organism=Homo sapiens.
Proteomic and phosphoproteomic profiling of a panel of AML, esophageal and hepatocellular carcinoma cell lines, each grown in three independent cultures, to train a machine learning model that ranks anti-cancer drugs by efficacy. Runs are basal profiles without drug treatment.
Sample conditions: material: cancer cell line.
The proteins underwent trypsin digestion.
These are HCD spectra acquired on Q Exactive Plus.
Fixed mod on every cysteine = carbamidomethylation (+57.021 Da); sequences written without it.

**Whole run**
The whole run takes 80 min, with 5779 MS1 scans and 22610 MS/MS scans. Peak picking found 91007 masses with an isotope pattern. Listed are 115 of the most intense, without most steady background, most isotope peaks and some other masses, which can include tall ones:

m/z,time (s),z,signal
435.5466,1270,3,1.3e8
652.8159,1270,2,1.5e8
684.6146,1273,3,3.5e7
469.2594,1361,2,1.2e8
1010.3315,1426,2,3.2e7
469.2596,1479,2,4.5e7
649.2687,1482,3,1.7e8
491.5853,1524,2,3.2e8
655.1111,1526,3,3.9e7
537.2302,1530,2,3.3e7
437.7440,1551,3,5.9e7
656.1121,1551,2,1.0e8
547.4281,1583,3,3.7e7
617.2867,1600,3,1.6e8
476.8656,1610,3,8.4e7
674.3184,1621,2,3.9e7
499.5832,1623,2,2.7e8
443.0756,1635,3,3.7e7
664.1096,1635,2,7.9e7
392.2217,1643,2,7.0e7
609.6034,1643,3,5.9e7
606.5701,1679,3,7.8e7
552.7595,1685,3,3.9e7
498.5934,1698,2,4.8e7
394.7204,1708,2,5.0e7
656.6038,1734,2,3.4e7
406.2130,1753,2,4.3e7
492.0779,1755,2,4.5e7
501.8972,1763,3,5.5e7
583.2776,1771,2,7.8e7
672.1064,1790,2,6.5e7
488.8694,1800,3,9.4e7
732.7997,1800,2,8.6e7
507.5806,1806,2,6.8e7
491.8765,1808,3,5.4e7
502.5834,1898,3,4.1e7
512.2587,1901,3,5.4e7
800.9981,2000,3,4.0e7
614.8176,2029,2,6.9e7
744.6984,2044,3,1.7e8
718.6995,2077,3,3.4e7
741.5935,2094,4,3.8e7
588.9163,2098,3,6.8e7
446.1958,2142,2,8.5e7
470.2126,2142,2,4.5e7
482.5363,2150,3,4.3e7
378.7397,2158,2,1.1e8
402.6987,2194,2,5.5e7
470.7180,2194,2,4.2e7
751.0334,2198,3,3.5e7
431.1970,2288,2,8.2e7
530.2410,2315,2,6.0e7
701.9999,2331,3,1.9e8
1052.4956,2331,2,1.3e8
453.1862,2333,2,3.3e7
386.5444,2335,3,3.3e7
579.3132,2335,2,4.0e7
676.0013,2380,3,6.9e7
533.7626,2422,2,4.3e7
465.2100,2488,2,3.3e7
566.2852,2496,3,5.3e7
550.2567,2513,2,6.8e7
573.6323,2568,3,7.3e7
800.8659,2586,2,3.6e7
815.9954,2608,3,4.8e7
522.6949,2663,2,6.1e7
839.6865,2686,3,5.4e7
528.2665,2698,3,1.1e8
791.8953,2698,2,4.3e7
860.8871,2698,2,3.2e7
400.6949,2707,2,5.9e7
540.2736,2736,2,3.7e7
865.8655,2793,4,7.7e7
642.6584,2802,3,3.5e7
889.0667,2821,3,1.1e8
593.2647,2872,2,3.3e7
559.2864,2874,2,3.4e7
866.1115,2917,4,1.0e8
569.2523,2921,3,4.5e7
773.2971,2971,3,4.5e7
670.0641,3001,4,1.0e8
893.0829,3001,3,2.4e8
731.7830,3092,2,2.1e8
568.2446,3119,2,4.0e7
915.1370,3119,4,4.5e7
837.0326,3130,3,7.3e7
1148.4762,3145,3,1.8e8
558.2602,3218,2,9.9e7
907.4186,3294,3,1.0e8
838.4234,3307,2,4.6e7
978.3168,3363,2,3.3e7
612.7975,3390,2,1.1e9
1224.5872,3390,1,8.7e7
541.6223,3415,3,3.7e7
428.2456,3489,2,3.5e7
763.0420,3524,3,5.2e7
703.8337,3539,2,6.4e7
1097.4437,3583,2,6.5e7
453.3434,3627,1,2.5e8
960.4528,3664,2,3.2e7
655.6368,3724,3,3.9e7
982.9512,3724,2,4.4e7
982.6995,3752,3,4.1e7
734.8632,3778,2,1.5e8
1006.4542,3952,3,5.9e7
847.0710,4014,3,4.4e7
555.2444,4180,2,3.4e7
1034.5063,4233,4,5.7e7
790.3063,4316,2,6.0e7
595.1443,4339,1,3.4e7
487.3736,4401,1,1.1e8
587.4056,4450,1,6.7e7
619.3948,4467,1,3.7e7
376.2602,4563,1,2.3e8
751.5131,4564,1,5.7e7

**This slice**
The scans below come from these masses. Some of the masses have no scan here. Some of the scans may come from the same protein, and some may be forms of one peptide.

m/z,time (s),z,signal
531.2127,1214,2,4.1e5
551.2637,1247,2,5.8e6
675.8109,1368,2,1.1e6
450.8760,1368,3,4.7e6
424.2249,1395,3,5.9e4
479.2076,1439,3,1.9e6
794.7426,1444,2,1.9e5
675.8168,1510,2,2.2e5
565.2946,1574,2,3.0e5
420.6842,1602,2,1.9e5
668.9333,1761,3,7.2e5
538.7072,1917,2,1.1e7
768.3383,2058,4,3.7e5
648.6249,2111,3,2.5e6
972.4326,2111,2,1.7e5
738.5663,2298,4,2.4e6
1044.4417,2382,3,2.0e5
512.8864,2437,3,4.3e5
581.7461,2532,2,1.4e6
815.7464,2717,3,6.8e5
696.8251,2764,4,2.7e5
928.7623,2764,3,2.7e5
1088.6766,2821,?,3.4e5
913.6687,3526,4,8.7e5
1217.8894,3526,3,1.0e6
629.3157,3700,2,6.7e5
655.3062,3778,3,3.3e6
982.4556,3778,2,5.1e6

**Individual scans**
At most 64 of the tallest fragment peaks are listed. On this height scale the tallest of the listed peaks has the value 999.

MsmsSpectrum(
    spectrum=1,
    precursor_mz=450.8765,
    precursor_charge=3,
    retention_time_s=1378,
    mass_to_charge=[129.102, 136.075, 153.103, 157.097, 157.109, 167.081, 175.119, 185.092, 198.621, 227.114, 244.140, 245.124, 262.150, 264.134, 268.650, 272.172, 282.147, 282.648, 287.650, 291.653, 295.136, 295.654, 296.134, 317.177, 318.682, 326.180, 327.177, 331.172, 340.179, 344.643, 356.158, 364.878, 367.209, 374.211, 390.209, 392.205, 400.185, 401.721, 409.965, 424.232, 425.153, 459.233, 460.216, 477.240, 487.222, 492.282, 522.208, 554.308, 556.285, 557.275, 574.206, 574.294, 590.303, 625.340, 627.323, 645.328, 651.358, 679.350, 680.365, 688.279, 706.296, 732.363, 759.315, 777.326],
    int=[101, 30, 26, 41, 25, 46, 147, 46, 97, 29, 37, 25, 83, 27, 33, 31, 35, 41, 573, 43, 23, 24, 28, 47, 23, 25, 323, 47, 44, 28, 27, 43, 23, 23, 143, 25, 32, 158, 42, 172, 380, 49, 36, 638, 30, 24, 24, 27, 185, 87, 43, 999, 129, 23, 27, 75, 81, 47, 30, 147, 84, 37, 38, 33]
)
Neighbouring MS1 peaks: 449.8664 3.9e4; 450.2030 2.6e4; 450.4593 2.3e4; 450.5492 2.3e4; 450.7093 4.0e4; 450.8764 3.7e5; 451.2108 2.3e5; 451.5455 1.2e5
Explained peaks:
m/z 574.294: y5
m/z 477.240: y4
m/z 287.650: y5++
m/z 425.153: b3
m/z 327.177: b3-H3PO4
m/z 556.285: y5-H2O
m/z 424.232: b4-H3PO4
m/z 688.279: b6-H2O
m/z 175.119: y1
m/z 390.209: y3
m/z 706.296: b6
m/z 262.150: y2
m/z 645.328: y6
m/z 459.233: y4-H2O
m/z 679.350: b7-H3PO4
m/z 185.092: internal PS
m/z 167.081: internal PS-H2O
m/z 340.179: b7-H3PO4++
m/z 157.097: internal PS-CO
m/z 759.315: b7-H2O
m/z 732.363: y7
m/z 244.140: b2
m/z 460.216: y4-NH3
m/z 777.326: b7
m/z 400.185: internal PSQS
m/z 227.114: b2-NH3
m/z 344.643: b6-H2O++
m/z 627.323: y6-H2O
m/z 157.109: y1-H2O
m/z 245.124: y2-NH3
m/z 522.208: b4
Possible identities:
#1 SRT[Phospho]PPSAPSQSR, 95%
Source protein: Serine/arginine repetitive matrix protein 2 (SRRM2, Q9UQ35)

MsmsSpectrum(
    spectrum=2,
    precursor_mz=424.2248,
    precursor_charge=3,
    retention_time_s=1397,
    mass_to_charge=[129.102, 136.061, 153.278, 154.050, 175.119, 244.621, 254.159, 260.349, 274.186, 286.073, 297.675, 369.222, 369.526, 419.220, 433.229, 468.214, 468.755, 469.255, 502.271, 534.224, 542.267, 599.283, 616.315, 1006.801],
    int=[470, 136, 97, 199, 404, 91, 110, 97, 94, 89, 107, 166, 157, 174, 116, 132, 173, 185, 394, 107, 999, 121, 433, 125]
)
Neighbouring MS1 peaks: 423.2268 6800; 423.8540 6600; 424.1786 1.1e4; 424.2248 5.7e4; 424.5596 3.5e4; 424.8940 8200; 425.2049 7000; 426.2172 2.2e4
Explained peaks:
m/z 542.267: b5
m/z 616.315: y5
m/z 175.119: y1
m/z 502.271: y4
m/z 599.283: y5-NH3
m/z 254.159: b2
m/z 274.186: y2
Possible identities:
#1 RPSSNLNNNVR, 99%
Source protein: G patch domain-containing protein 2 (GPATCH2, Q9NW75)

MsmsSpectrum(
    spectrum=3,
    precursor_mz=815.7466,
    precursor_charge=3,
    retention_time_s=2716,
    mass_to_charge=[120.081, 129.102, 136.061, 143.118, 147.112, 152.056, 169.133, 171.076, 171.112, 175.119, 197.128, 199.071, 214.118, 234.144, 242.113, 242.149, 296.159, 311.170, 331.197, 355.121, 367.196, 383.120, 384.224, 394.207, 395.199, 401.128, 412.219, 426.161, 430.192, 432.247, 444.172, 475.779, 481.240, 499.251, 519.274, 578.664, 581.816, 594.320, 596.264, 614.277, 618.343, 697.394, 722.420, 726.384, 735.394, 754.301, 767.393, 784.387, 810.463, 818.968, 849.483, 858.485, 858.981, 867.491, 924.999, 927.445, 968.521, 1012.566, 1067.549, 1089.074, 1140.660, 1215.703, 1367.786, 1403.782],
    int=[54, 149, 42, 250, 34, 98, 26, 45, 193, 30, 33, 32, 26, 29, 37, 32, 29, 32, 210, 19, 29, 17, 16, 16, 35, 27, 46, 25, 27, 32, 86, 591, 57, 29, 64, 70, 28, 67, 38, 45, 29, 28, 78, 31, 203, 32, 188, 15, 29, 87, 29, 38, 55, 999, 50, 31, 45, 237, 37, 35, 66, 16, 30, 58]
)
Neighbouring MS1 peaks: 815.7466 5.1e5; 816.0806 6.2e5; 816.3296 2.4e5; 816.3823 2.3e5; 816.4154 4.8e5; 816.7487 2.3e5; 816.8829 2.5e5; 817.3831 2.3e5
Explained peaks:
m/z 867.491: y17++
m/z 143.118: a2
m/z 1012.566: y10
m/z 331.197: y3
m/z 171.112: b2
m/z 767.393: b16-H3PO4++
m/z 129.102: y1-H2O
m/z 818.968: y16++
m/z 594.320: internal PPTANI
m/z 1140.660: y11
m/z 519.274: y5
m/z 481.240: internal PPTAN
m/z 858.981: y17-NH3++
m/z 924.999: y18++
m/z 412.219: b5-H3PO4
m/z 968.521: y19++
m/z 614.277: b7-H3PO4
m/z 858.485: y17-H2O++
m/z 1089.074: y22-H3PO4++
m/z 147.112: y1
m/z 197.128: internal PV
m/z 311.170: b4-H3PO4
m/z 432.247: y4
m/z 242.149: b3
m/z 1367.786: y13
m/z 499.251: b6-H3PO4
m/z 618.343: y6
m/z 296.159: internal PPT
m/z 234.144: y2
m/z 367.196: internal PPTA
m/z 169.133: internal PV-CO
Possible identities:
#1 GIAS[Phospho]TSDPPTANIKPTPVVSTPSK, 85%
#2 GIAST[Phospho]SDPPTANIKPTPVVSTPSK, 15%
Positional isomers that this scan does not fully resolve.
Source protein: Nucleoprotein TPR (TPR, P12270)

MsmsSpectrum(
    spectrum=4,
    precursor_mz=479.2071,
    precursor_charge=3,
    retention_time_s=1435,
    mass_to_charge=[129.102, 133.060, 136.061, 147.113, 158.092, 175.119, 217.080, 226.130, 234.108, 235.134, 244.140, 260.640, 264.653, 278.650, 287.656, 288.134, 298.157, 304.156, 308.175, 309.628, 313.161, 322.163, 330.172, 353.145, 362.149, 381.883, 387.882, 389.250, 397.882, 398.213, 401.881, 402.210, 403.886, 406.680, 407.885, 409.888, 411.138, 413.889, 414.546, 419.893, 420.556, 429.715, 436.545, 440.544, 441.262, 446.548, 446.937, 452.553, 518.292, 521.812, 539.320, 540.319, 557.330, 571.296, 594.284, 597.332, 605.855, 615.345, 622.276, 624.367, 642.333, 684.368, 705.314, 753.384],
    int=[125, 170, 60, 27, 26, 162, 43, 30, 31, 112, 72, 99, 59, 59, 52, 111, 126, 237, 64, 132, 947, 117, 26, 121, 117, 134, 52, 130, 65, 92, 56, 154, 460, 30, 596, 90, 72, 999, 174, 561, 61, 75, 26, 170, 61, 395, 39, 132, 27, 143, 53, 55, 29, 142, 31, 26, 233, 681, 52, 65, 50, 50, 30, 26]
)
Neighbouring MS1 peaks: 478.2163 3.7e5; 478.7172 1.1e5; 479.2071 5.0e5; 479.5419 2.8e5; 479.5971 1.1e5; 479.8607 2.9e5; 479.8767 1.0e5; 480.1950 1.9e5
Explained peaks:
m/z 313.161: b3-H3PO4
m/z 615.345: y5
m/z 446.548: p-H3PO4+++
m/z 175.119: y1
m/z 389.250: y3
m/z 362.149: b6-H3PO4++
m/z 235.134: b4-H3PO4++
m/z 244.140: b2
m/z 411.138: b3
m/z 308.175: y5++
m/z 278.650: b5-H3PO4++
m/z 684.368: y6-H3PO4
m/z 226.130: b2-H2O
m/z 518.292: y4
m/z 158.092: y1-NH3
m/z 597.332: y5-H2O
Possible identities:
#1 RSS[Phospho]RSS[Phospho]PELTR, 50%
#2 RSSRS[Phospho]S[Phospho]PELTR, 35%
#3 RS[Phospho]SRSS[Phospho]PELTR, 5%
Positional isomers that this scan does not fully resolve.
Source protein: Serine/arginine repetitive matrix protein 2 (SRRM2, Q9UQ35)

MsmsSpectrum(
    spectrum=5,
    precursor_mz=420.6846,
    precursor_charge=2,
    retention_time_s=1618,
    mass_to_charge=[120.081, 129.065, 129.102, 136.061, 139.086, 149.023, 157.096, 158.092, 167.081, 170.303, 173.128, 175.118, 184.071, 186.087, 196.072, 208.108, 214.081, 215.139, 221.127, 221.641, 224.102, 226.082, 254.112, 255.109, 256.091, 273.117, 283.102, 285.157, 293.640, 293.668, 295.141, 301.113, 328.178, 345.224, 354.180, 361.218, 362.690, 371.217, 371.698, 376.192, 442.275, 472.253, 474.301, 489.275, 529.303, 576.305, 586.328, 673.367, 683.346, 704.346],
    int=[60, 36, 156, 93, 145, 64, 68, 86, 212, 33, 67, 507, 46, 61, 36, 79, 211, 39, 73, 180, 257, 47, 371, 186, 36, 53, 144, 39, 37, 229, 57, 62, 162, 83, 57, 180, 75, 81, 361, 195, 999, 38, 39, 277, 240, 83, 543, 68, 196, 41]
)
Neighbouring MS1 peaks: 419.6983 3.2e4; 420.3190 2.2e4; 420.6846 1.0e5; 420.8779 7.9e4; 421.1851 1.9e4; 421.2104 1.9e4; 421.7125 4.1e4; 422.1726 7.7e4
Explained peaks:
m/z 442.275: y4
m/z 175.118: y1
m/z 371.698: p-H3PO4++
m/z 529.303: y5
m/z 214.081: b3-H3PO4
m/z 221.641: y4++
m/z 328.178: y7-H3PO4++
m/z 158.092: y1-NH3
m/z 345.224: y3
m/z 301.113: b4-H3PO4
Possible identities:
#1 SGS[Phospho]SPGLR, 70%
#2 S[Phospho]GSSPGLR, 25%
Positional isomers that this scan does not fully resolve.
Source protein: Serine/arginine repetitive matrix protein 2 (SRRM2, Q9UQ35)

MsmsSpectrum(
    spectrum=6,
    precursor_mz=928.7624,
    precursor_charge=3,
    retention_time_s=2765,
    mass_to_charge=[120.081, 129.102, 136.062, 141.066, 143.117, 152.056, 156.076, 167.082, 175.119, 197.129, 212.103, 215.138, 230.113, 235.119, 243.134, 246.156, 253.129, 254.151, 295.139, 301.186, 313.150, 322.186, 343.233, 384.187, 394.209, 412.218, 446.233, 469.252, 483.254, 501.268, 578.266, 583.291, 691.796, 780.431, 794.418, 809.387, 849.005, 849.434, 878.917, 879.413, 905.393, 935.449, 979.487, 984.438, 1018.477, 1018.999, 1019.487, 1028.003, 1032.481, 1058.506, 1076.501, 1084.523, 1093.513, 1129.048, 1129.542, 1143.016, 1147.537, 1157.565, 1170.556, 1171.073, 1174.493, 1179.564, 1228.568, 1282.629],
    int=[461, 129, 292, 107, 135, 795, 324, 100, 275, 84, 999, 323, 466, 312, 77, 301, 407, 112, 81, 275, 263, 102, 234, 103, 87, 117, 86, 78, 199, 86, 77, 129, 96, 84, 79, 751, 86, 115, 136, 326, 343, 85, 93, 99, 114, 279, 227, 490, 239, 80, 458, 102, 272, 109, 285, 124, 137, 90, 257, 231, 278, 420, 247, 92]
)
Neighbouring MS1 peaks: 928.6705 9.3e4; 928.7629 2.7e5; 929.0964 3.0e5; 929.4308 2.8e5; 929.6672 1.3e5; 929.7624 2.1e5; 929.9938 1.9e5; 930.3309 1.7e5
Explained peaks:
m/z 212.103: b3-H2O
m/z 809.387: y7
m/z 1028.003: y20-H3PO4++
m/z 230.113: b3
m/z 1076.501: y10-H3PO4
m/z 1179.564: y23-H3PO4++
m/z 246.156: y2
m/z 1129.542: y22-H3PO4++ M+1
m/z 1174.493: y10
m/z 175.119: y1
m/z 1093.513: y21-H3PO4++
m/z 1228.568: y23++
m/z 483.254: b6-H2O
m/z 1147.537: y11-H3PO4
m/z 878.917: y17-H3PO4++
m/z 583.291: y5
m/z 412.218: b5-H2O
m/z 1129.048: y22-H3PO4++
m/z 141.066: b2-H2O
m/z 322.186: internal LHA
m/z 984.438: y18++
m/z 691.796: y12++
m/z 446.233: y4
m/z 501.268: b6
m/z 935.449: y18-H3PO4++
Possible identities:
#1 ASAVTAMGQLSSQGLHAPTS[Phospho]PEHAEAR, 90%
#2 ASAVTAMGQLSSQGLHAPT[Phospho]SPEHAEAR, 5%
Positional isomers that this scan does not fully resolve.
Source protein: Integrator complex assembly factor BRAT1 (BRAT1, Q6PJG6)

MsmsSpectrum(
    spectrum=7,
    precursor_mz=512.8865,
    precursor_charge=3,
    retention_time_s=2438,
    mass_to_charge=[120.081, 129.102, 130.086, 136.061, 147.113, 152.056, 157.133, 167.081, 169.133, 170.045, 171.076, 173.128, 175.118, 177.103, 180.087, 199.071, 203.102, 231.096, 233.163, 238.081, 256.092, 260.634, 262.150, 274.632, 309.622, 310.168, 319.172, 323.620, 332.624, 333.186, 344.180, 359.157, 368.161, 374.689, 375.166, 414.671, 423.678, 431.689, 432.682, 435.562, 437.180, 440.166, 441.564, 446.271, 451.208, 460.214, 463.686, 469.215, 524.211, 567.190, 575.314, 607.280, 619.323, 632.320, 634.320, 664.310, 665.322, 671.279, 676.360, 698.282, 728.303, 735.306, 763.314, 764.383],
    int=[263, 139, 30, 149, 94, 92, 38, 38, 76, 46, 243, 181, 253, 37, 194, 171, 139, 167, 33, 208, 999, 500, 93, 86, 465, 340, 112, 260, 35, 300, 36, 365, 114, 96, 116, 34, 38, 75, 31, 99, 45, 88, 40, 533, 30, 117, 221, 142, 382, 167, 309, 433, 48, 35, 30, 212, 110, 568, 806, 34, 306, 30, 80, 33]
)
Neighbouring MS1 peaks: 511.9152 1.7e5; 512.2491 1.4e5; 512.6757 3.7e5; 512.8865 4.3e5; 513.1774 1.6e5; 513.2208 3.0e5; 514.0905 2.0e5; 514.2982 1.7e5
Explained peaks:
m/z 676.360: y6
m/z 446.271: y4
m/z 607.280: y11++
m/z 575.314: y5
m/z 333.186: y3
m/z 175.118: y1
m/z 567.190: b5-H3PO4
m/z 262.150: y2
m/z 763.314: b7-H3PO4
m/z 344.180: internal TEL
m/z 332.624: b6-H3PO4++
m/z 432.682: b8-H3PO4++
Possible identities:
#1 S[Phospho]RSSS[Phospho]PVTELASR, 35%
#2 SRSS[Phospho]S[Phospho]PVTELASR, 25%
#3 SRS[Phospho]SS[Phospho]PVTELASR, 15%
#4 S[Phospho]RSS[Phospho]SPVTELASR, 10%
Positional isomers that this scan does not fully resolve.
Source protein: Serine/arginine repetitive matrix protein 2 (SRRM2, Q9UQ35)

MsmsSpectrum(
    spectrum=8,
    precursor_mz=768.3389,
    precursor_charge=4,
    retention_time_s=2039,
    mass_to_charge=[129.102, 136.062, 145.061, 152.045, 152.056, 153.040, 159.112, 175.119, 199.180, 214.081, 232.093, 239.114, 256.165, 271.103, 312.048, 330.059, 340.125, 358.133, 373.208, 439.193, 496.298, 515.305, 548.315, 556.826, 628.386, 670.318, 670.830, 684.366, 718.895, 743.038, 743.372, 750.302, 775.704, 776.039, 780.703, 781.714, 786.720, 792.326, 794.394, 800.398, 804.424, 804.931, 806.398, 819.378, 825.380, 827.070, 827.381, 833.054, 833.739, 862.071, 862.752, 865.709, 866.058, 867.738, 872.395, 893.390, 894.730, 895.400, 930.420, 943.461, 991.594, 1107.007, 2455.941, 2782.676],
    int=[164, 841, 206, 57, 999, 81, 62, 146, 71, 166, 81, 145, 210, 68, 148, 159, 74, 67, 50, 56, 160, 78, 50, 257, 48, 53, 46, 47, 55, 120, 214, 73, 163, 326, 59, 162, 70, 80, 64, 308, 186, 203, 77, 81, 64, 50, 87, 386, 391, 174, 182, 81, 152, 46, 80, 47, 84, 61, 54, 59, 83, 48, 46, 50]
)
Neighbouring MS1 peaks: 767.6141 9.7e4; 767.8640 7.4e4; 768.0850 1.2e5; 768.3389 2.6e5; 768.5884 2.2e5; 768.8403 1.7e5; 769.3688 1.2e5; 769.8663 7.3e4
Explained peaks:
m/z 556.826: y9++
m/z 145.061: b2
m/z 214.081: b3-H2O
m/z 175.119: y1
m/z 232.093: b3
m/z 865.709: y22+++
m/z 515.305: y4
m/z 271.103: b4-H2O
m/z 358.133: b5-H2O
m/z 548.315: y9-NH3++
m/z 628.386: y5
m/z 893.390: y14++
Possible identities:
#1 SGSGSVGN[Deamidated]GSSRYSPS[Phospho]QNS[Phospho]PIHHIPSRR selected as M+1, 65%
#2 SGSGSVGNGSSRYS[Phospho]PSQNS[Phospho]PIHHIPSRR selected as M+2, 10%
Source protein: Bcl-2-associated transcription factor 1 (BCLAF1, Q9NYF8), if the peptide is right

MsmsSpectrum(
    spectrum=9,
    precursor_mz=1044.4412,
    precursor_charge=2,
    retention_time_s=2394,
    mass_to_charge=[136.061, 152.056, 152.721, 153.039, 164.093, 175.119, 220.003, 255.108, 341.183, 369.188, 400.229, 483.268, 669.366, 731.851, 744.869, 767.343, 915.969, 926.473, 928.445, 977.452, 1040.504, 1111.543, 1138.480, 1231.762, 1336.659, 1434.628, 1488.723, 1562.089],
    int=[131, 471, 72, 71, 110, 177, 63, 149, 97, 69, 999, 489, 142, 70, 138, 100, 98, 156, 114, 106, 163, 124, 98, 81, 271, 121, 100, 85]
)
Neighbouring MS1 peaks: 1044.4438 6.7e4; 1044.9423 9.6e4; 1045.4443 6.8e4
Explained peaks:
m/z 400.229: y3
m/z 483.268: y4-H3PO4
m/z 1336.659: y12-H3PO4
m/z 175.119: y1
m/z 1040.504: y9-H3PO4
m/z 926.473: y8-H3PO4
m/z 255.108: b3-H2O
m/z 669.366: y6-H3PO4
m/z 1111.543: y10-H3PO4
m/z 1434.628: y12
m/z 767.343: y6
m/z 1138.480: y9
Possible identities:
#1 QGSITS[Phospho]PQANEQSVT[Phospho]PQR, 45%
#2 QGS[Phospho]ITSPQANEQSVT[Phospho]PQR, 35%
Positional isomers that this scan does not fully resolve.
Source protein: Serine/arginine repetitive matrix protein 2 (SRRM2, Q9UQ35), if the peptide is right

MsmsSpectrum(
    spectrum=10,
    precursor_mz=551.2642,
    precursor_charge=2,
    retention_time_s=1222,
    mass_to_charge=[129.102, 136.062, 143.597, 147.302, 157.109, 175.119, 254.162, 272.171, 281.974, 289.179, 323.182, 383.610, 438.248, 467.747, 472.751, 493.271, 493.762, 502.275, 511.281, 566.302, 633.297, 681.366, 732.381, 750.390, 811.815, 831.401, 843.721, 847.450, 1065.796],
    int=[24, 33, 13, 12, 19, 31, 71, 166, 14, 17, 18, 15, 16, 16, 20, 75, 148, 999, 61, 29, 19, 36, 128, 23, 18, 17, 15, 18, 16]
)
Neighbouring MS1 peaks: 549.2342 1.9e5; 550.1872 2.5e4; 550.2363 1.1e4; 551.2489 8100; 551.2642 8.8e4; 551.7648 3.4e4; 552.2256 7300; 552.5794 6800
Explained peaks:
m/z 502.275: p-H3PO4++
m/z 272.171: y2
m/z 732.381: b7-H3PO4
m/z 254.162: b2
m/z 681.366: y6
m/z 175.119: y1
m/z 566.302: y5-H2O
m/z 750.390: y7-H3PO4
m/z 157.109: y1-H2O
m/z 323.182: b3-H3PO4
m/z 847.450: y8-H3PO4
m/z 438.248: y4-H2O
Possible identities:
#1 RPS[Phospho]PQPSPR, 55%
#2 RPSPQPS[Phospho]PR, 45%
Positional isomers that this scan does not fully resolve.
Source protein: Serine/arginine repetitive matrix protein 2 (SRRM2, Q9UQ35)

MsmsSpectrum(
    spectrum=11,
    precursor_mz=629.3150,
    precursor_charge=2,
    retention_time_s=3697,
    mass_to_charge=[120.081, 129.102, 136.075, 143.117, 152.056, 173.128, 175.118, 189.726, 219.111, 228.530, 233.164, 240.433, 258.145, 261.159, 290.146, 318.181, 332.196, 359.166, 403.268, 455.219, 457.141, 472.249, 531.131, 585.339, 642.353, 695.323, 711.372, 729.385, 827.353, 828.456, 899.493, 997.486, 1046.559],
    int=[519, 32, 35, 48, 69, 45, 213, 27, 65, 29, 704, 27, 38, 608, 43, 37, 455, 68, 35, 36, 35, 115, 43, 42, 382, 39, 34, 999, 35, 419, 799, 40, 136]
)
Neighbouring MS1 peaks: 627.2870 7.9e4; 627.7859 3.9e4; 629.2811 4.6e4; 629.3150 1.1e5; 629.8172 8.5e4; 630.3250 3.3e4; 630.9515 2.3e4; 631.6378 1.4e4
Explained peaks:
m/z 729.385: y7-H3PO4
m/z 899.493: y9-H3PO4
m/z 233.164: a2
m/z 261.159: b2
m/z 120.081: immonium F
m/z 332.196: b3
m/z 828.456: y8-H3PO4
m/z 642.353: y6-H3PO4
m/z 175.118: y1
m/z 1046.559: y10-H3PO4
m/z 472.249: y4-H3PO4
m/z 359.166: y3-H3PO4
m/z 219.111: internal FA
m/z 290.146: y2
m/z 585.339: y5-H3PO4
m/z 258.145: internal AVS
m/z 318.181: internal FAV
m/z 457.141: y3
Possible identities:
#1 IFAVSGLIS[Phospho]DR, 99%
Source protein: E3 ubiquitin-protein ligase RNF220 (RNF220, Q5VTB9)

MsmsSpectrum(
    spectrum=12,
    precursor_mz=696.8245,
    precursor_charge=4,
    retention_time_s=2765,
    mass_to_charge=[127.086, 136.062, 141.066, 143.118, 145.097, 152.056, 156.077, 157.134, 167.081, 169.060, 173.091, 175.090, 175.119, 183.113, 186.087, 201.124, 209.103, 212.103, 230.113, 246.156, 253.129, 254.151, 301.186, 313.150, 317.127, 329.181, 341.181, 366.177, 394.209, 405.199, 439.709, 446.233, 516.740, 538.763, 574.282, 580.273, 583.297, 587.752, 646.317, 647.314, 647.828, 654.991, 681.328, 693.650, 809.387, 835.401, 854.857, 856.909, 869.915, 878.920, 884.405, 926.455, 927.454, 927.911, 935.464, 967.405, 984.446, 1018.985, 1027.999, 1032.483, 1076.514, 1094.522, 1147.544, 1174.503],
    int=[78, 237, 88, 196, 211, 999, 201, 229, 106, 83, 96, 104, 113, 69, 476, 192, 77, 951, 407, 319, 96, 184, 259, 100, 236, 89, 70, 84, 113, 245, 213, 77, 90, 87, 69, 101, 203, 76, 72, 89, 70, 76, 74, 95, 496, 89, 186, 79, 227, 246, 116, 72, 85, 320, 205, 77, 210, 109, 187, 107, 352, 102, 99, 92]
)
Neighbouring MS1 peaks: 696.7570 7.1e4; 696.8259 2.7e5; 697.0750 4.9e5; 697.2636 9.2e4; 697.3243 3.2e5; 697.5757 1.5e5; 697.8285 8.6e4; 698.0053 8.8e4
The same neutral mass as scan 6, at another charge and at about the same time. Shared peaks include that scan's b3, y1, y2, y4, y5, y7, y10 and y18++.
Explained peaks:
m/z 212.103: b3-H2O
m/z 809.387: y7
m/z 186.087: internal GQ
m/z 230.113: b3
m/z 1076.514: y10-H3PO4
m/z 927.911: y17++
m/z 246.156: y2
m/z 301.186: a4
m/z 878.920: y17-H3PO4++
m/z 405.199: y7++
m/z 317.127: internal MGQ
m/z 439.709: y8-H3PO4++
m/z 145.097: internal TA-CO
m/z 984.446: y18++
m/z 935.464: y18-H3PO4++
m/z 583.297: y5
m/z 201.124: internal VT
m/z 1027.999: y20-H3PO4++
m/z 884.405: y16++
m/z 175.119: y1
m/z 1147.544: y11-H3PO4
m/z 173.091: internal TA
m/z 1174.503: y10
m/z 835.401: y16-H3PO4++
m/z 329.181: b4
m/z 141.066: b2-H2O
m/z 538.763: y10-H3PO4++
m/z 446.233: y4
m/z 209.103: internal HA
m/z 587.752: y10++
m/z 574.282: y11-H3PO4++
m/z 183.113: internal VT-H2O
Possible identities:
#1 ASAVTAMGQLSSQGLHAPTS[Phospho]PEHAEAR, 98%
Source protein: Integrator complex assembly factor BRAT1 (BRAT1, Q6PJG6)

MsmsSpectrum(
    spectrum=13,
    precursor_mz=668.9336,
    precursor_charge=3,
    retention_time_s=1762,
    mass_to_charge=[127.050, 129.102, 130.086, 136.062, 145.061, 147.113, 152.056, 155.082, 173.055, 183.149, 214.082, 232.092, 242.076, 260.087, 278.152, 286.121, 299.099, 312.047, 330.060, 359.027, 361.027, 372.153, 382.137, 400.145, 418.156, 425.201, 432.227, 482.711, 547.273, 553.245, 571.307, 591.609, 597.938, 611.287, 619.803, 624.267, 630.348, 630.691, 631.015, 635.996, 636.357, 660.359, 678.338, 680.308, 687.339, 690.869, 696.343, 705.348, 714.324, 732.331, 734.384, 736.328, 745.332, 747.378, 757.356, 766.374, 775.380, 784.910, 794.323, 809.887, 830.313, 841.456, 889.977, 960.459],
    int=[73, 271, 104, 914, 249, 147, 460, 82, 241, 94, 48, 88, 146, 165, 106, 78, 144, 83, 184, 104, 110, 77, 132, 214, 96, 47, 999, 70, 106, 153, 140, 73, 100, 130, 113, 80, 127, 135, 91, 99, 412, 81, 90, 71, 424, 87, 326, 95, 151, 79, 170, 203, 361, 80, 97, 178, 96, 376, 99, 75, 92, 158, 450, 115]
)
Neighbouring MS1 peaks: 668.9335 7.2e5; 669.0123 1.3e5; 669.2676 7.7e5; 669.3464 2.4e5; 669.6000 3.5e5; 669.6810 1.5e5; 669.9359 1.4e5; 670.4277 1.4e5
Explained peaks:
m/z 432.227: y4
m/z 745.332: y14-H3PO4++
m/z 129.102: y1-H2O
m/z 145.061: a2
m/z 173.055: b2
m/z 400.145: b5-H2O
m/z 260.087: b3
m/z 147.113: y1
m/z 242.076: b3-H2O
m/z 299.099: b4-H2O
m/z 611.287: b13-H3PO4++
m/z 278.152: y2
m/z 130.086: y1-NH3
m/z 794.323: y14++
m/z 418.156: b5
m/z 830.313: y8
m/z 232.092: a3
m/z 732.331: y8-H3PO4
m/z 286.121: internal PGM
m/z 482.711: b10-H3PO4++
Possible identities:
#1 DGSGTPSRHS[Phospho]LSGSS[Phospho]PGMK, 45%
#2 DGSGTPSRHS[Phospho]LSGS[Phospho]SPGMK, 15%
#3 DGSGTPS[Phospho]RHSLSGSS[Phospho]PGMK, 15%
#4 DGSGTPSRHS[Phospho]LS[Phospho]GSSPGMK, 10%
Positional isomers that this scan does not fully resolve.
Source protein: Serine/arginine repetitive matrix protein 2 (SRRM2, Q9UQ35)

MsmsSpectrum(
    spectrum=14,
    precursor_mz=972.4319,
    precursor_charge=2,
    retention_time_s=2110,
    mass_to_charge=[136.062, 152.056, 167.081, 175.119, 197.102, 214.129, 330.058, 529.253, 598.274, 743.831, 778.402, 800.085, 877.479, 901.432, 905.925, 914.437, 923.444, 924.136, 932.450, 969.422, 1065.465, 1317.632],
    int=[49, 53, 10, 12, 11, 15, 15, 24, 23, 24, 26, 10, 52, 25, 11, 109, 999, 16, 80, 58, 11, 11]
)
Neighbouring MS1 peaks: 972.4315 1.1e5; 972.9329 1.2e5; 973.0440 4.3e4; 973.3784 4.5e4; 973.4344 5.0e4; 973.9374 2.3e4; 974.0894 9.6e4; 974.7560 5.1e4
Explained peaks:
m/z 923.444: p-H3PO4++
m/z 969.422: b8-H3PO4
m/z 877.479: y8
m/z 778.402: y7
m/z 529.253: b4
m/z 598.274: b5-H3PO4
m/z 214.129: b2
m/z 175.119: y1
m/z 1317.632: y12-H3PO4
m/z 197.102: b2-NH3
Possible identities:
#1 GRWES[Phospho]QQDVSQTTVSR, 90%
Source protein: Kinesin-like protein KIF13B (KIF13B, Q9NQT8)

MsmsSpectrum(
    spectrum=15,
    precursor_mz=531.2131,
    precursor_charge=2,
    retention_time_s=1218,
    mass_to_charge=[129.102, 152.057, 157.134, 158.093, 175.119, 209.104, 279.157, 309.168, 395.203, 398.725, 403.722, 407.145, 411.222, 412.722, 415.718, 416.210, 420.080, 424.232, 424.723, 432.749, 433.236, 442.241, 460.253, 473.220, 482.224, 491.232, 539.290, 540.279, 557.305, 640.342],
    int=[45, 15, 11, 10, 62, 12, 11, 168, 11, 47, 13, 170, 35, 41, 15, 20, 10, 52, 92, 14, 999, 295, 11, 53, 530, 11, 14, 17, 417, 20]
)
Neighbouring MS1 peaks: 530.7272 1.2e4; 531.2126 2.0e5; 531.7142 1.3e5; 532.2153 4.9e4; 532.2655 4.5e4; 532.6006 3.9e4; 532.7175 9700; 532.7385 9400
Explained peaks:
m/z 482.224: p-H3PO4++
m/z 557.305: y5
m/z 442.241: y4-H2O
m/z 407.145: b3-H3PO4
m/z 175.119: y1
m/z 398.725: y7-H3PO4++
m/z 640.342: y6-H3PO4
m/z 540.279: y5-NH3
m/z 539.290: y5-H2O
m/z 460.253: y4
m/z 279.157: y5++
m/z 158.093: y1-NH3
Possible identities:
#1 S[Phospho]RT[Phospho]PPTSR, 95%
Source protein: Serine/arginine repetitive matrix protein 2 (SRRM2, Q9UQ35)

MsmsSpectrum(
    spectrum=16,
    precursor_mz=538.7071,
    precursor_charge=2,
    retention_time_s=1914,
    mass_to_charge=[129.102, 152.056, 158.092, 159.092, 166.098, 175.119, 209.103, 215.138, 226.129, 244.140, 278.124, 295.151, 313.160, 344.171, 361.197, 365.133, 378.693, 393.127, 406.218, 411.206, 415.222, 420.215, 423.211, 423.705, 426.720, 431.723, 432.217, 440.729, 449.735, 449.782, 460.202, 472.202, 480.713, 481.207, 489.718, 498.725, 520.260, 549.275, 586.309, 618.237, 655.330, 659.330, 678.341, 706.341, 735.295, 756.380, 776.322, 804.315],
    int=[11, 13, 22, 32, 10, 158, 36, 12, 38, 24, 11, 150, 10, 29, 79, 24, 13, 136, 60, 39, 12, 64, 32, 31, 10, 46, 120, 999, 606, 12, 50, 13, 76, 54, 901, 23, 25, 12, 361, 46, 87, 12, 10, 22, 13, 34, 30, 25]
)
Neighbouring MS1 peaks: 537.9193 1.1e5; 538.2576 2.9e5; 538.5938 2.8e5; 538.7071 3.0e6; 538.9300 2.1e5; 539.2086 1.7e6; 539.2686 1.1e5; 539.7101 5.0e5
Explained peaks:
m/z 489.718: p-H3PO4++
m/z 586.309: y4
m/z 175.119: y1
m/z 393.127: b3-H3PO4
m/z 655.330: y5-H3PO4
m/z 361.197: y2
m/z 406.218: y6-H3PO4++
m/z 618.237: b5-H3PO4
m/z 226.129: b2-H3PO4
m/z 159.092: immonium W
m/z 344.171: y2-NH3
m/z 804.315: b6-H3PO4
m/z 158.092: y1-NH3
m/z 735.295: y5-H2O
Possible identities:
#1 S[Phospho]RS[Phospho]PQWR, 99%
Source protein: Serine/arginine repetitive matrix protein 2 (SRRM2, Q9UQ35)

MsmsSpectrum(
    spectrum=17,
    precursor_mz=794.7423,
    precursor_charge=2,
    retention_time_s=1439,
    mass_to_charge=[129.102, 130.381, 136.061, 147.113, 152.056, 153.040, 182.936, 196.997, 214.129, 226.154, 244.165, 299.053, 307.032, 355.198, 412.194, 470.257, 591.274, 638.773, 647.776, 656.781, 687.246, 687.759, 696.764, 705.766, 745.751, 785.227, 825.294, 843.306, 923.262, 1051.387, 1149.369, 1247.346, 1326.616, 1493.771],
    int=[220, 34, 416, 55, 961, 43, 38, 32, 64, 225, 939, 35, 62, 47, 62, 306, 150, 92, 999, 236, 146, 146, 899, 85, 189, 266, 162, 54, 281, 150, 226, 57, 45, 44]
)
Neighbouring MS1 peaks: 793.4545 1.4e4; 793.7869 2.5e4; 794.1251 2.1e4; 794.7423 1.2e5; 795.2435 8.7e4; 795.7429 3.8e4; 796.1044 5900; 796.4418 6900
Explained peaks:
m/z 244.165: y2
m/z 470.257: y4
m/z 785.227: b6
m/z 226.154: y2-H2O
m/z 129.102: y1-H2O
m/z 745.751: p-H3PO4++
m/z 687.246: b6-H3PO4
m/z 214.129: b2
m/z 412.194: b4-H3PO4
m/z 1247.346: b10-H3PO4
m/z 147.113: y1
m/z 355.198: y3-H2O
Possible identities:
#1 GRS[Phospho]ECDS[Phospho]S[Phospho]PEPK, 95%
Source protein: Serine/arginine repetitive matrix protein 2 (SRRM2, Q9UQ35)

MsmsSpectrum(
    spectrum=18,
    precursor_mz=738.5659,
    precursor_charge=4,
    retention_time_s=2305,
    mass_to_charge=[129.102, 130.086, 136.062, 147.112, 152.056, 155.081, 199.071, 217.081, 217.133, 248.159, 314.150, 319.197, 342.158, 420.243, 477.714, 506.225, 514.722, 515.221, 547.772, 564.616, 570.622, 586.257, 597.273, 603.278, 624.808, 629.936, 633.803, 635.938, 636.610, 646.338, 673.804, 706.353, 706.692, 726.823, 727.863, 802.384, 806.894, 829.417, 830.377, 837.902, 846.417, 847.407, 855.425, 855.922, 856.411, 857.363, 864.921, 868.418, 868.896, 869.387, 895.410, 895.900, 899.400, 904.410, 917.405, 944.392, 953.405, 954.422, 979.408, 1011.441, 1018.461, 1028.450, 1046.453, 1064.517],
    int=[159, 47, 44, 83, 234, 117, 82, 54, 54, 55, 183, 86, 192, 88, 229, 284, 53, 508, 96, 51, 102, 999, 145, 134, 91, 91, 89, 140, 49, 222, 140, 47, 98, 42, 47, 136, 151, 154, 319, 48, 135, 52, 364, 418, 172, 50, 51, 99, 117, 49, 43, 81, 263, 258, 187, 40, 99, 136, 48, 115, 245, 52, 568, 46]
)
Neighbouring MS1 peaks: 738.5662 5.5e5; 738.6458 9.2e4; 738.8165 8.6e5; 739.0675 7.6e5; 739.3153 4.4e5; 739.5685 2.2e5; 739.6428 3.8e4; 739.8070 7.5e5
Explained peaks:
m/z 586.257: b6
m/z 1046.453: b10
m/z 515.221: b5
m/z 830.377: b8
m/z 899.400: b9-H2O
m/z 904.410: y17-H3PO4++
m/z 1018.461: a10
m/z 646.338: y6
m/z 342.158: b7++
m/z 917.405: b9
m/z 129.102: y1-H2O
m/z 635.938: y17+++
m/z 802.384: a8
m/z 155.081: internal PG
m/z 953.405: y17++
m/z 420.243: y4
m/z 319.197: y3
m/z 147.112: y1
m/z 199.071: internal SE-H2O
m/z 248.159: y2
m/z 217.081: internal SE
m/z 514.722: b10-H2O++
m/z 1028.450: b10-H2O
m/z 979.408: y9-H3PO4
m/z 130.086: y1-NH3
m/z 944.392: y17-H2O++
Possible identities:
#1 RGEGDAPFSEPGTTSTQRPS[Phospho]S[Phospho]PETATK, 30%
#2 RGEGDAPFSEPGTTS[Phospho]TQRPSS[Phospho]PETATK, 15%
#3 RGEGDAPFSEPGTT[Phospho]STQRPSS[Phospho]PETATK, 10%
#4 RGEGDAPFSEPGT[Phospho]TSTQRPSS[Phospho]PETATK, 10%
Positional isomers that this scan does not fully resolve.
Source protein: Serine/arginine repetitive matrix protein 2 (SRRM2, Q9UQ35), if the peptide is right

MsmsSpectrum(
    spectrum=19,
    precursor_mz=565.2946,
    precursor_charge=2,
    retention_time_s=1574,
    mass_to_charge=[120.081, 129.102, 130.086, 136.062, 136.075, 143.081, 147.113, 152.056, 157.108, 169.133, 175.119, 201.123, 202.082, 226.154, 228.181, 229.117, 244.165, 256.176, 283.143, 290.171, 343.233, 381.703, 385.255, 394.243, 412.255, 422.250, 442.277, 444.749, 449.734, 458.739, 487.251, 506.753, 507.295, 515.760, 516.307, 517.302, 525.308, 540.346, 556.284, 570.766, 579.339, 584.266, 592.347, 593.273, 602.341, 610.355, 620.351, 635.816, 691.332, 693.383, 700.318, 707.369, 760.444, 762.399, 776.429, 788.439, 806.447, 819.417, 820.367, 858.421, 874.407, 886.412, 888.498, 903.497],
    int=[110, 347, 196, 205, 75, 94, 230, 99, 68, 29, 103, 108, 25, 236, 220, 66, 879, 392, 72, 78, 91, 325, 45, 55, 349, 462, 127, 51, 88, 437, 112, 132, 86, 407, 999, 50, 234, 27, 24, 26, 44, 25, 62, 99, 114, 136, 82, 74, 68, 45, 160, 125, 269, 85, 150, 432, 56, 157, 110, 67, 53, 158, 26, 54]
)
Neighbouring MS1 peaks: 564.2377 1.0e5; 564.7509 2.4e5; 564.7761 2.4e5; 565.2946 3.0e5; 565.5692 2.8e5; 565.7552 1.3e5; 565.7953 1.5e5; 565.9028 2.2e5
Explained peaks:
m/z 516.307: p-H3PO4++
m/z 244.165: y2
m/z 422.250: b4-H3PO4
m/z 788.439: b8-H3PO4
m/z 256.176: b2
m/z 412.255: y4
m/z 129.102: y1-H2O
m/z 226.154: y2-H2O
m/z 147.113: y1
m/z 228.181: a2
m/z 130.086: y1-NH3
m/z 700.318: b6-H2O
m/z 886.412: b8
m/z 776.429: y8-H3PO4
m/z 610.355: y6
m/z 620.351: b6-H3PO4
m/z 858.421: a8
m/z 592.347: y6-H2O
m/z 394.243: y4-H2O
m/z 874.407: y8
m/z 556.284: p-H2O++
Possible identities:
#1 RVPS[Phospho]PTPAPK, 90%
Source protein: Serine/arginine repetitive matrix protein 2 (SRRM2, Q9UQ35)

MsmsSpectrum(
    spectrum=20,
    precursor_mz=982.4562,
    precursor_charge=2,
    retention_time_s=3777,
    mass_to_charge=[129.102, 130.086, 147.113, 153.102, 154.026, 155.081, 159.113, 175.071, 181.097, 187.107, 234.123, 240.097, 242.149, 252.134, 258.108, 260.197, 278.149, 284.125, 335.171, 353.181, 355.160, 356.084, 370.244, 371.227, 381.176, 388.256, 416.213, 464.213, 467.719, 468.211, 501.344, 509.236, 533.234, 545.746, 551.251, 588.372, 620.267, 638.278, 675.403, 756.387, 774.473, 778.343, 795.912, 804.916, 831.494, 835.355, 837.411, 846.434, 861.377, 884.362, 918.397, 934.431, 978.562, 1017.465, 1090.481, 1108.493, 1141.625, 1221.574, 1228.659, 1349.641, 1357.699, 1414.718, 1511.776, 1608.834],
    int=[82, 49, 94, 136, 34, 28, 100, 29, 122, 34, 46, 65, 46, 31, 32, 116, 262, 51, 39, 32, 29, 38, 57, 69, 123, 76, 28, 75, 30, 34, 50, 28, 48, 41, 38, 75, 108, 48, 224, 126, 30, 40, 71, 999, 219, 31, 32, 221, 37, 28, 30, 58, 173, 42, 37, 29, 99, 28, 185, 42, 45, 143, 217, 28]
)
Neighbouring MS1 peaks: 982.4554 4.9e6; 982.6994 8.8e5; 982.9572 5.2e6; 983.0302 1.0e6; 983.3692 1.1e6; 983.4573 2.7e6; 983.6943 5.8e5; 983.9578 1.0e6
Explained peaks:
m/z 804.916: y15++
m/z 675.403: y6
m/z 846.434: y16-H3PO4++
m/z 831.494: y8
m/z 1511.776: y14
m/z 1228.659: y11
m/z 978.562: y9
m/z 1414.718: y13
m/z 756.387: y14++
m/z 381.176: internal PPGE
m/z 260.197: y2
m/z 159.113: internal VS-CO
m/z 1141.625: y10
m/z 147.113: y1
m/z 129.102: y1-H2O
m/z 388.256: y3
m/z 588.372: y5
m/z 795.912: y15-H2O++
m/z 371.227: y3-NH3
m/z 370.244: y3-H2O
m/z 284.125: internal PGE
m/z 501.344: y4
m/z 130.086: y1-NH3
m/z 638.278: b7-H3PO4
m/z 242.149: internal LQ
m/z 1357.699: y12
m/z 356.084: b3
m/z 468.211: internal PPGES
m/z 187.107: internal VS
m/z 258.108: b3-H3PO4
m/z 252.134: internal PPG
m/z 774.473: y7
m/z 355.160: b4-H3PO4
m/z 175.071: b2
m/z 155.081: internal PG
m/z 1608.834: y15
m/z 416.213: internal SSLQ
m/z 509.236: b6-H3PO4
Possible identities:
#1 SST[Phospho]PPGESYFGVSSLQLK, 95%
Source protein: Serine/arginine repetitive matrix protein 2 (SRRM2, Q9UQ35)

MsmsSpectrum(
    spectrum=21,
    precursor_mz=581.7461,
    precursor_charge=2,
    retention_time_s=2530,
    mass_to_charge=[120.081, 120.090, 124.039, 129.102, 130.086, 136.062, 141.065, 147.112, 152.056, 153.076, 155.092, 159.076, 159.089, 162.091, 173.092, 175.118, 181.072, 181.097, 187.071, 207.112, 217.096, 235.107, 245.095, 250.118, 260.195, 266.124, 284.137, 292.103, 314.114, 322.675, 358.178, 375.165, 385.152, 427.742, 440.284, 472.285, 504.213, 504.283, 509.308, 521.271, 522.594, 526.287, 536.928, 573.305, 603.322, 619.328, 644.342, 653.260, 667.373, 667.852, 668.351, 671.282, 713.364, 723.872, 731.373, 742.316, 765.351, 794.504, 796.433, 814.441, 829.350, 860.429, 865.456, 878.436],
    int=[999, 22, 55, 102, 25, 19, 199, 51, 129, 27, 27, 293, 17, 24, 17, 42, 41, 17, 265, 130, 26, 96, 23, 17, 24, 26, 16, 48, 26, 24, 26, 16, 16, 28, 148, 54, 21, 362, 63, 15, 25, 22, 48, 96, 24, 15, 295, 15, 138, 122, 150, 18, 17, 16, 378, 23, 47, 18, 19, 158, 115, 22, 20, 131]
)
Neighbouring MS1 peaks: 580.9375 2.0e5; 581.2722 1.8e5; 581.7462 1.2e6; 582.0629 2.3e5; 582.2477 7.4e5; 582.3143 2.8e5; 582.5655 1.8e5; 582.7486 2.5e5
Explained peaks:
m/z 120.081: immonium F
m/z 731.373: y7-H3PO4
m/z 504.283: y4
m/z 644.342: y6-H3PO4
m/z 159.076: a2
m/z 187.071: b2
m/z 440.284: y4-CH4SO
m/z 878.436: y8-H3PO4
m/z 207.112: internal FS-CO
m/z 829.350: y7
m/z 129.102: y1-H2O
m/z 235.107: internal FS
m/z 573.305: y5-H3PO4
m/z 147.112: y1
m/z 765.351: y7-CH4SO
m/z 358.178: internal PM[Oxidation]L
m/z 217.096: internal FS-H2O
m/z 130.086: y1-NH3
m/z 322.675: y6-H3PO4++
m/z 260.195: y2
m/z 245.095: internal PM[Oxidation]
m/z 742.316: y6
m/z 671.282: y5
Possible identities:
#1 GEFSAS[Phospho]PM[Oxidation]LK, 99%
Source protein: Serine/arginine repetitive matrix protein 2 (SRRM2, Q9UQ35)

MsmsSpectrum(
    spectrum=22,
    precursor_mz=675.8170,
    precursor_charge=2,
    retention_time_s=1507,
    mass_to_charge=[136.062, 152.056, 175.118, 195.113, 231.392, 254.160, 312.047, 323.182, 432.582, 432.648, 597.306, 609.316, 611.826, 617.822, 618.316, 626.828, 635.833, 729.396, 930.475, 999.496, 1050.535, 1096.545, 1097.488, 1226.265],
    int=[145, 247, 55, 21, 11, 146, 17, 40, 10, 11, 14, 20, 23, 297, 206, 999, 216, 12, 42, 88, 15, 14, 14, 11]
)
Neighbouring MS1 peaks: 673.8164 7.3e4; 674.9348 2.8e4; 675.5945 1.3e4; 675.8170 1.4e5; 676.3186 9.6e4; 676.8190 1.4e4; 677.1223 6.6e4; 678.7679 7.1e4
Explained peaks:
m/z 626.828: p-H3PO4++
m/z 254.160: b2
m/z 999.496: y9-H3PO4
m/z 175.118: y1
m/z 930.475: y8
m/z 323.182: b3-H3PO4
m/z 1097.488: y9
m/z 1096.545: y10-H3PO4
m/z 729.396: y6
Possible identities:
#1 RPS[Phospho]SNLNNNVR, 98%
Source protein: G patch domain-containing protein 2 (GPATCH2, Q9NW75)

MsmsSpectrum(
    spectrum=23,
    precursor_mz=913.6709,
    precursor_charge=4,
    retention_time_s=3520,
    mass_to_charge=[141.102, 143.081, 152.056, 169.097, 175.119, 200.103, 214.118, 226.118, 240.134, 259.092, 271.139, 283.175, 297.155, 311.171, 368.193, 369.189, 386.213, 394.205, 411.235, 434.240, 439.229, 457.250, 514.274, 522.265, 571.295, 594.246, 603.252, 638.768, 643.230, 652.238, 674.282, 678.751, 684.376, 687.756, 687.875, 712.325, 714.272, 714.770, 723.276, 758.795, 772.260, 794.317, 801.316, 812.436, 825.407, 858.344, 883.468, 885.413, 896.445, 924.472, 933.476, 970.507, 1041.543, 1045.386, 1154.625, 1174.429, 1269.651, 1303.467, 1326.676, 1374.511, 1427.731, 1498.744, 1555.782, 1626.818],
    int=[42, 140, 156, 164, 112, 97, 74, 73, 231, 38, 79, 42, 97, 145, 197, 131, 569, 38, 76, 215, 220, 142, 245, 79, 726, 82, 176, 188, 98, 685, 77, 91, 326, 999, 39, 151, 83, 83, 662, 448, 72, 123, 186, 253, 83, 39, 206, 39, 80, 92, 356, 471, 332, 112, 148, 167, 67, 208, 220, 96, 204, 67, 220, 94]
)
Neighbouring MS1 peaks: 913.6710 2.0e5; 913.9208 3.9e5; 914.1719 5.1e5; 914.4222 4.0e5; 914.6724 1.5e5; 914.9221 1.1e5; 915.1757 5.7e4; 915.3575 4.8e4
Explained peaks:
m/z 571.295: y6
m/z 386.213: y3
m/z 970.507: y10
m/z 933.476: y21++
m/z 1041.543: y11
m/z 684.376: y7
m/z 812.436: y8
m/z 514.274: y5
m/z 240.134: internal APA
m/z 1555.782: y17
m/z 1326.676: y14
m/z 439.229: internal PAAAGA
m/z 434.240: b5-H3PO4
m/z 1303.467: b12
m/z 883.468: y9
m/z 1427.731: y15
m/z 368.193: internal PAAAG
m/z 801.316: b8
m/z 1174.429: b11
m/z 169.097: internal AP
m/z 1154.625: y12
m/z 311.171: internal APAA
m/z 457.250: y4
m/z 143.081: internal AA
m/z 369.189: y3-NH3
m/z 1045.386: b10
m/z 175.119: y1
m/z 297.155: internal AGAP
m/z 200.103: internal AQ
m/z 1374.511: b13
m/z 1626.818: y18
m/z 924.472: y21-H2O++
m/z 271.139: internal AAAG
m/z 214.118: internal AAA
m/z 226.118: internal GAP
m/z 1269.651: y13
m/z 141.102: internal AP-CO
m/z 259.092: internal EE
Possible identities:
#1 IGPPS[Phospho]PGDDEEEAAAAAGAPAAAGATGDLASAQLGGAPNR, 99%
Source protein: Transcription factor Sp3 (SP3, Q02447)

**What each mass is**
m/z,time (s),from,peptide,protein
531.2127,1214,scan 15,S[Phospho]RT[Phospho]PPTSR,SRRM2
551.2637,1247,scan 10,RPS[Phospho]PQPSPR (site uncertain),SRRM2
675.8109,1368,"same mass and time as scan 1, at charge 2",SRT[Phospho]PPSAPSQSR,SRRM2
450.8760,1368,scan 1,SRT[Phospho]PPSAPSQSR,SRRM2
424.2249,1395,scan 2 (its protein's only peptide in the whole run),RPSSNLNNNVR,GPATCH2 (rests on one peptide)
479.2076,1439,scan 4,RSS[Phospho]RSS[Phospho]PELTR (site uncertain),SRRM2
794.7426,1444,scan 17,GRS[Phospho]ECDS[Phospho]S[Phospho]PEPK,SRRM2
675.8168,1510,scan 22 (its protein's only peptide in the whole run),RPS[Phospho]SNLNNNVR,GPATCH2 (rests on one peptide)
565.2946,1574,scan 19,RVPS[Phospho]PTPAPK,SRRM2
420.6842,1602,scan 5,SGS[Phospho]SPGLR (site uncertain),SRRM2
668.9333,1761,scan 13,DGSGTPSRHS[Phospho]LSGSS[Phospho]PGMK (site uncertain),SRRM2
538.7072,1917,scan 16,S[Phospho]RS[Phospho]PQWR,SRRM2
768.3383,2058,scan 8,SGSGSVGN[Deamidated]GSSRYSPS[Phospho]QNS[Phospho]PIHHIPSRR selected as M+1 (uncertain),"BCLAF1, if the peptide is right"
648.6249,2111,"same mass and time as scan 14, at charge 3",GRWES[Phospho]QQDVSQTTVSR,KIF13B
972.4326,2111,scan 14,GRWES[Phospho]QQDVSQTTVSR,KIF13B
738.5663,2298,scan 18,RGEGDAPFSEPGTTSTQRPS[Phospho]S[Phospho]PETATK (only a guess),"SRRM2, if the peptide is right"
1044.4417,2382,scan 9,QGSITS[Phospho]PQANEQSVT[Phospho]PQR (only a guess),"SRRM2, if the peptide is right"
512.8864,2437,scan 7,S[Phospho]RSSS[Phospho]PVTELASR (site uncertain),SRRM2
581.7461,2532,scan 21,GEFSAS[Phospho]PM[Oxidation]LK,SRRM2
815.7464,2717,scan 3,GIAS[Phospho]TSDPPTANIKPTPVVSTPSK (site uncertain),TPR
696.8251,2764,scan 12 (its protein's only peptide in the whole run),ASAVTAMGQLSSQGLHAPTS[Phospho]PEHAEAR,BRAT1 (rests on one peptide)
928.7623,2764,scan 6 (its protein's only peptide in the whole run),ASAVTAMGQLSSQGLHAPTS[Phospho]PEHAEAR (site uncertain),BRAT1 (rests on one peptide)
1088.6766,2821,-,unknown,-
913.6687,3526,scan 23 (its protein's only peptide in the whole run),IGPPS[Phospho]PGDDEEEAAAAAGAPAAAGATGDLASAQLGGAPNR,SP3 (rests on one peptide)
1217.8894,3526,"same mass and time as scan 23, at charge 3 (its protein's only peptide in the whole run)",IGPPS[Phospho]PGDDEEEAAAAAGAPAAAGATGDLASAQLGGAPNR,SP3 (rests on one peptide)
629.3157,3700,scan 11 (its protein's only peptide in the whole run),IFAVSGLIS[Phospho]DR,RNF220 (rests on one peptide)
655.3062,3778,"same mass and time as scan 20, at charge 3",SST[Phospho]PPGESYFGVSSLQLK,SRRM2
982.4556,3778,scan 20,SST[Phospho]PPGESYFGVSSLQLK,SRRM2

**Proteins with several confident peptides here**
- Scans 1, 4, 5, 7, 10, 13, 15, 16, 17, 19, 20 and 21: 12 peptides of Serine/arginine repetitive matrix protein 2 (SRRM2, Q9UQ35). These scans cover residues 508-514, 1041-1058, 1099-1111, 1119-1128, 1441-1467, 1476-1487, 1689-1699, 1842-1849, 2407-2418, 2578-2587 and 2700-2708 of its 2752 residues. Scans 9 and 18 may belong here too.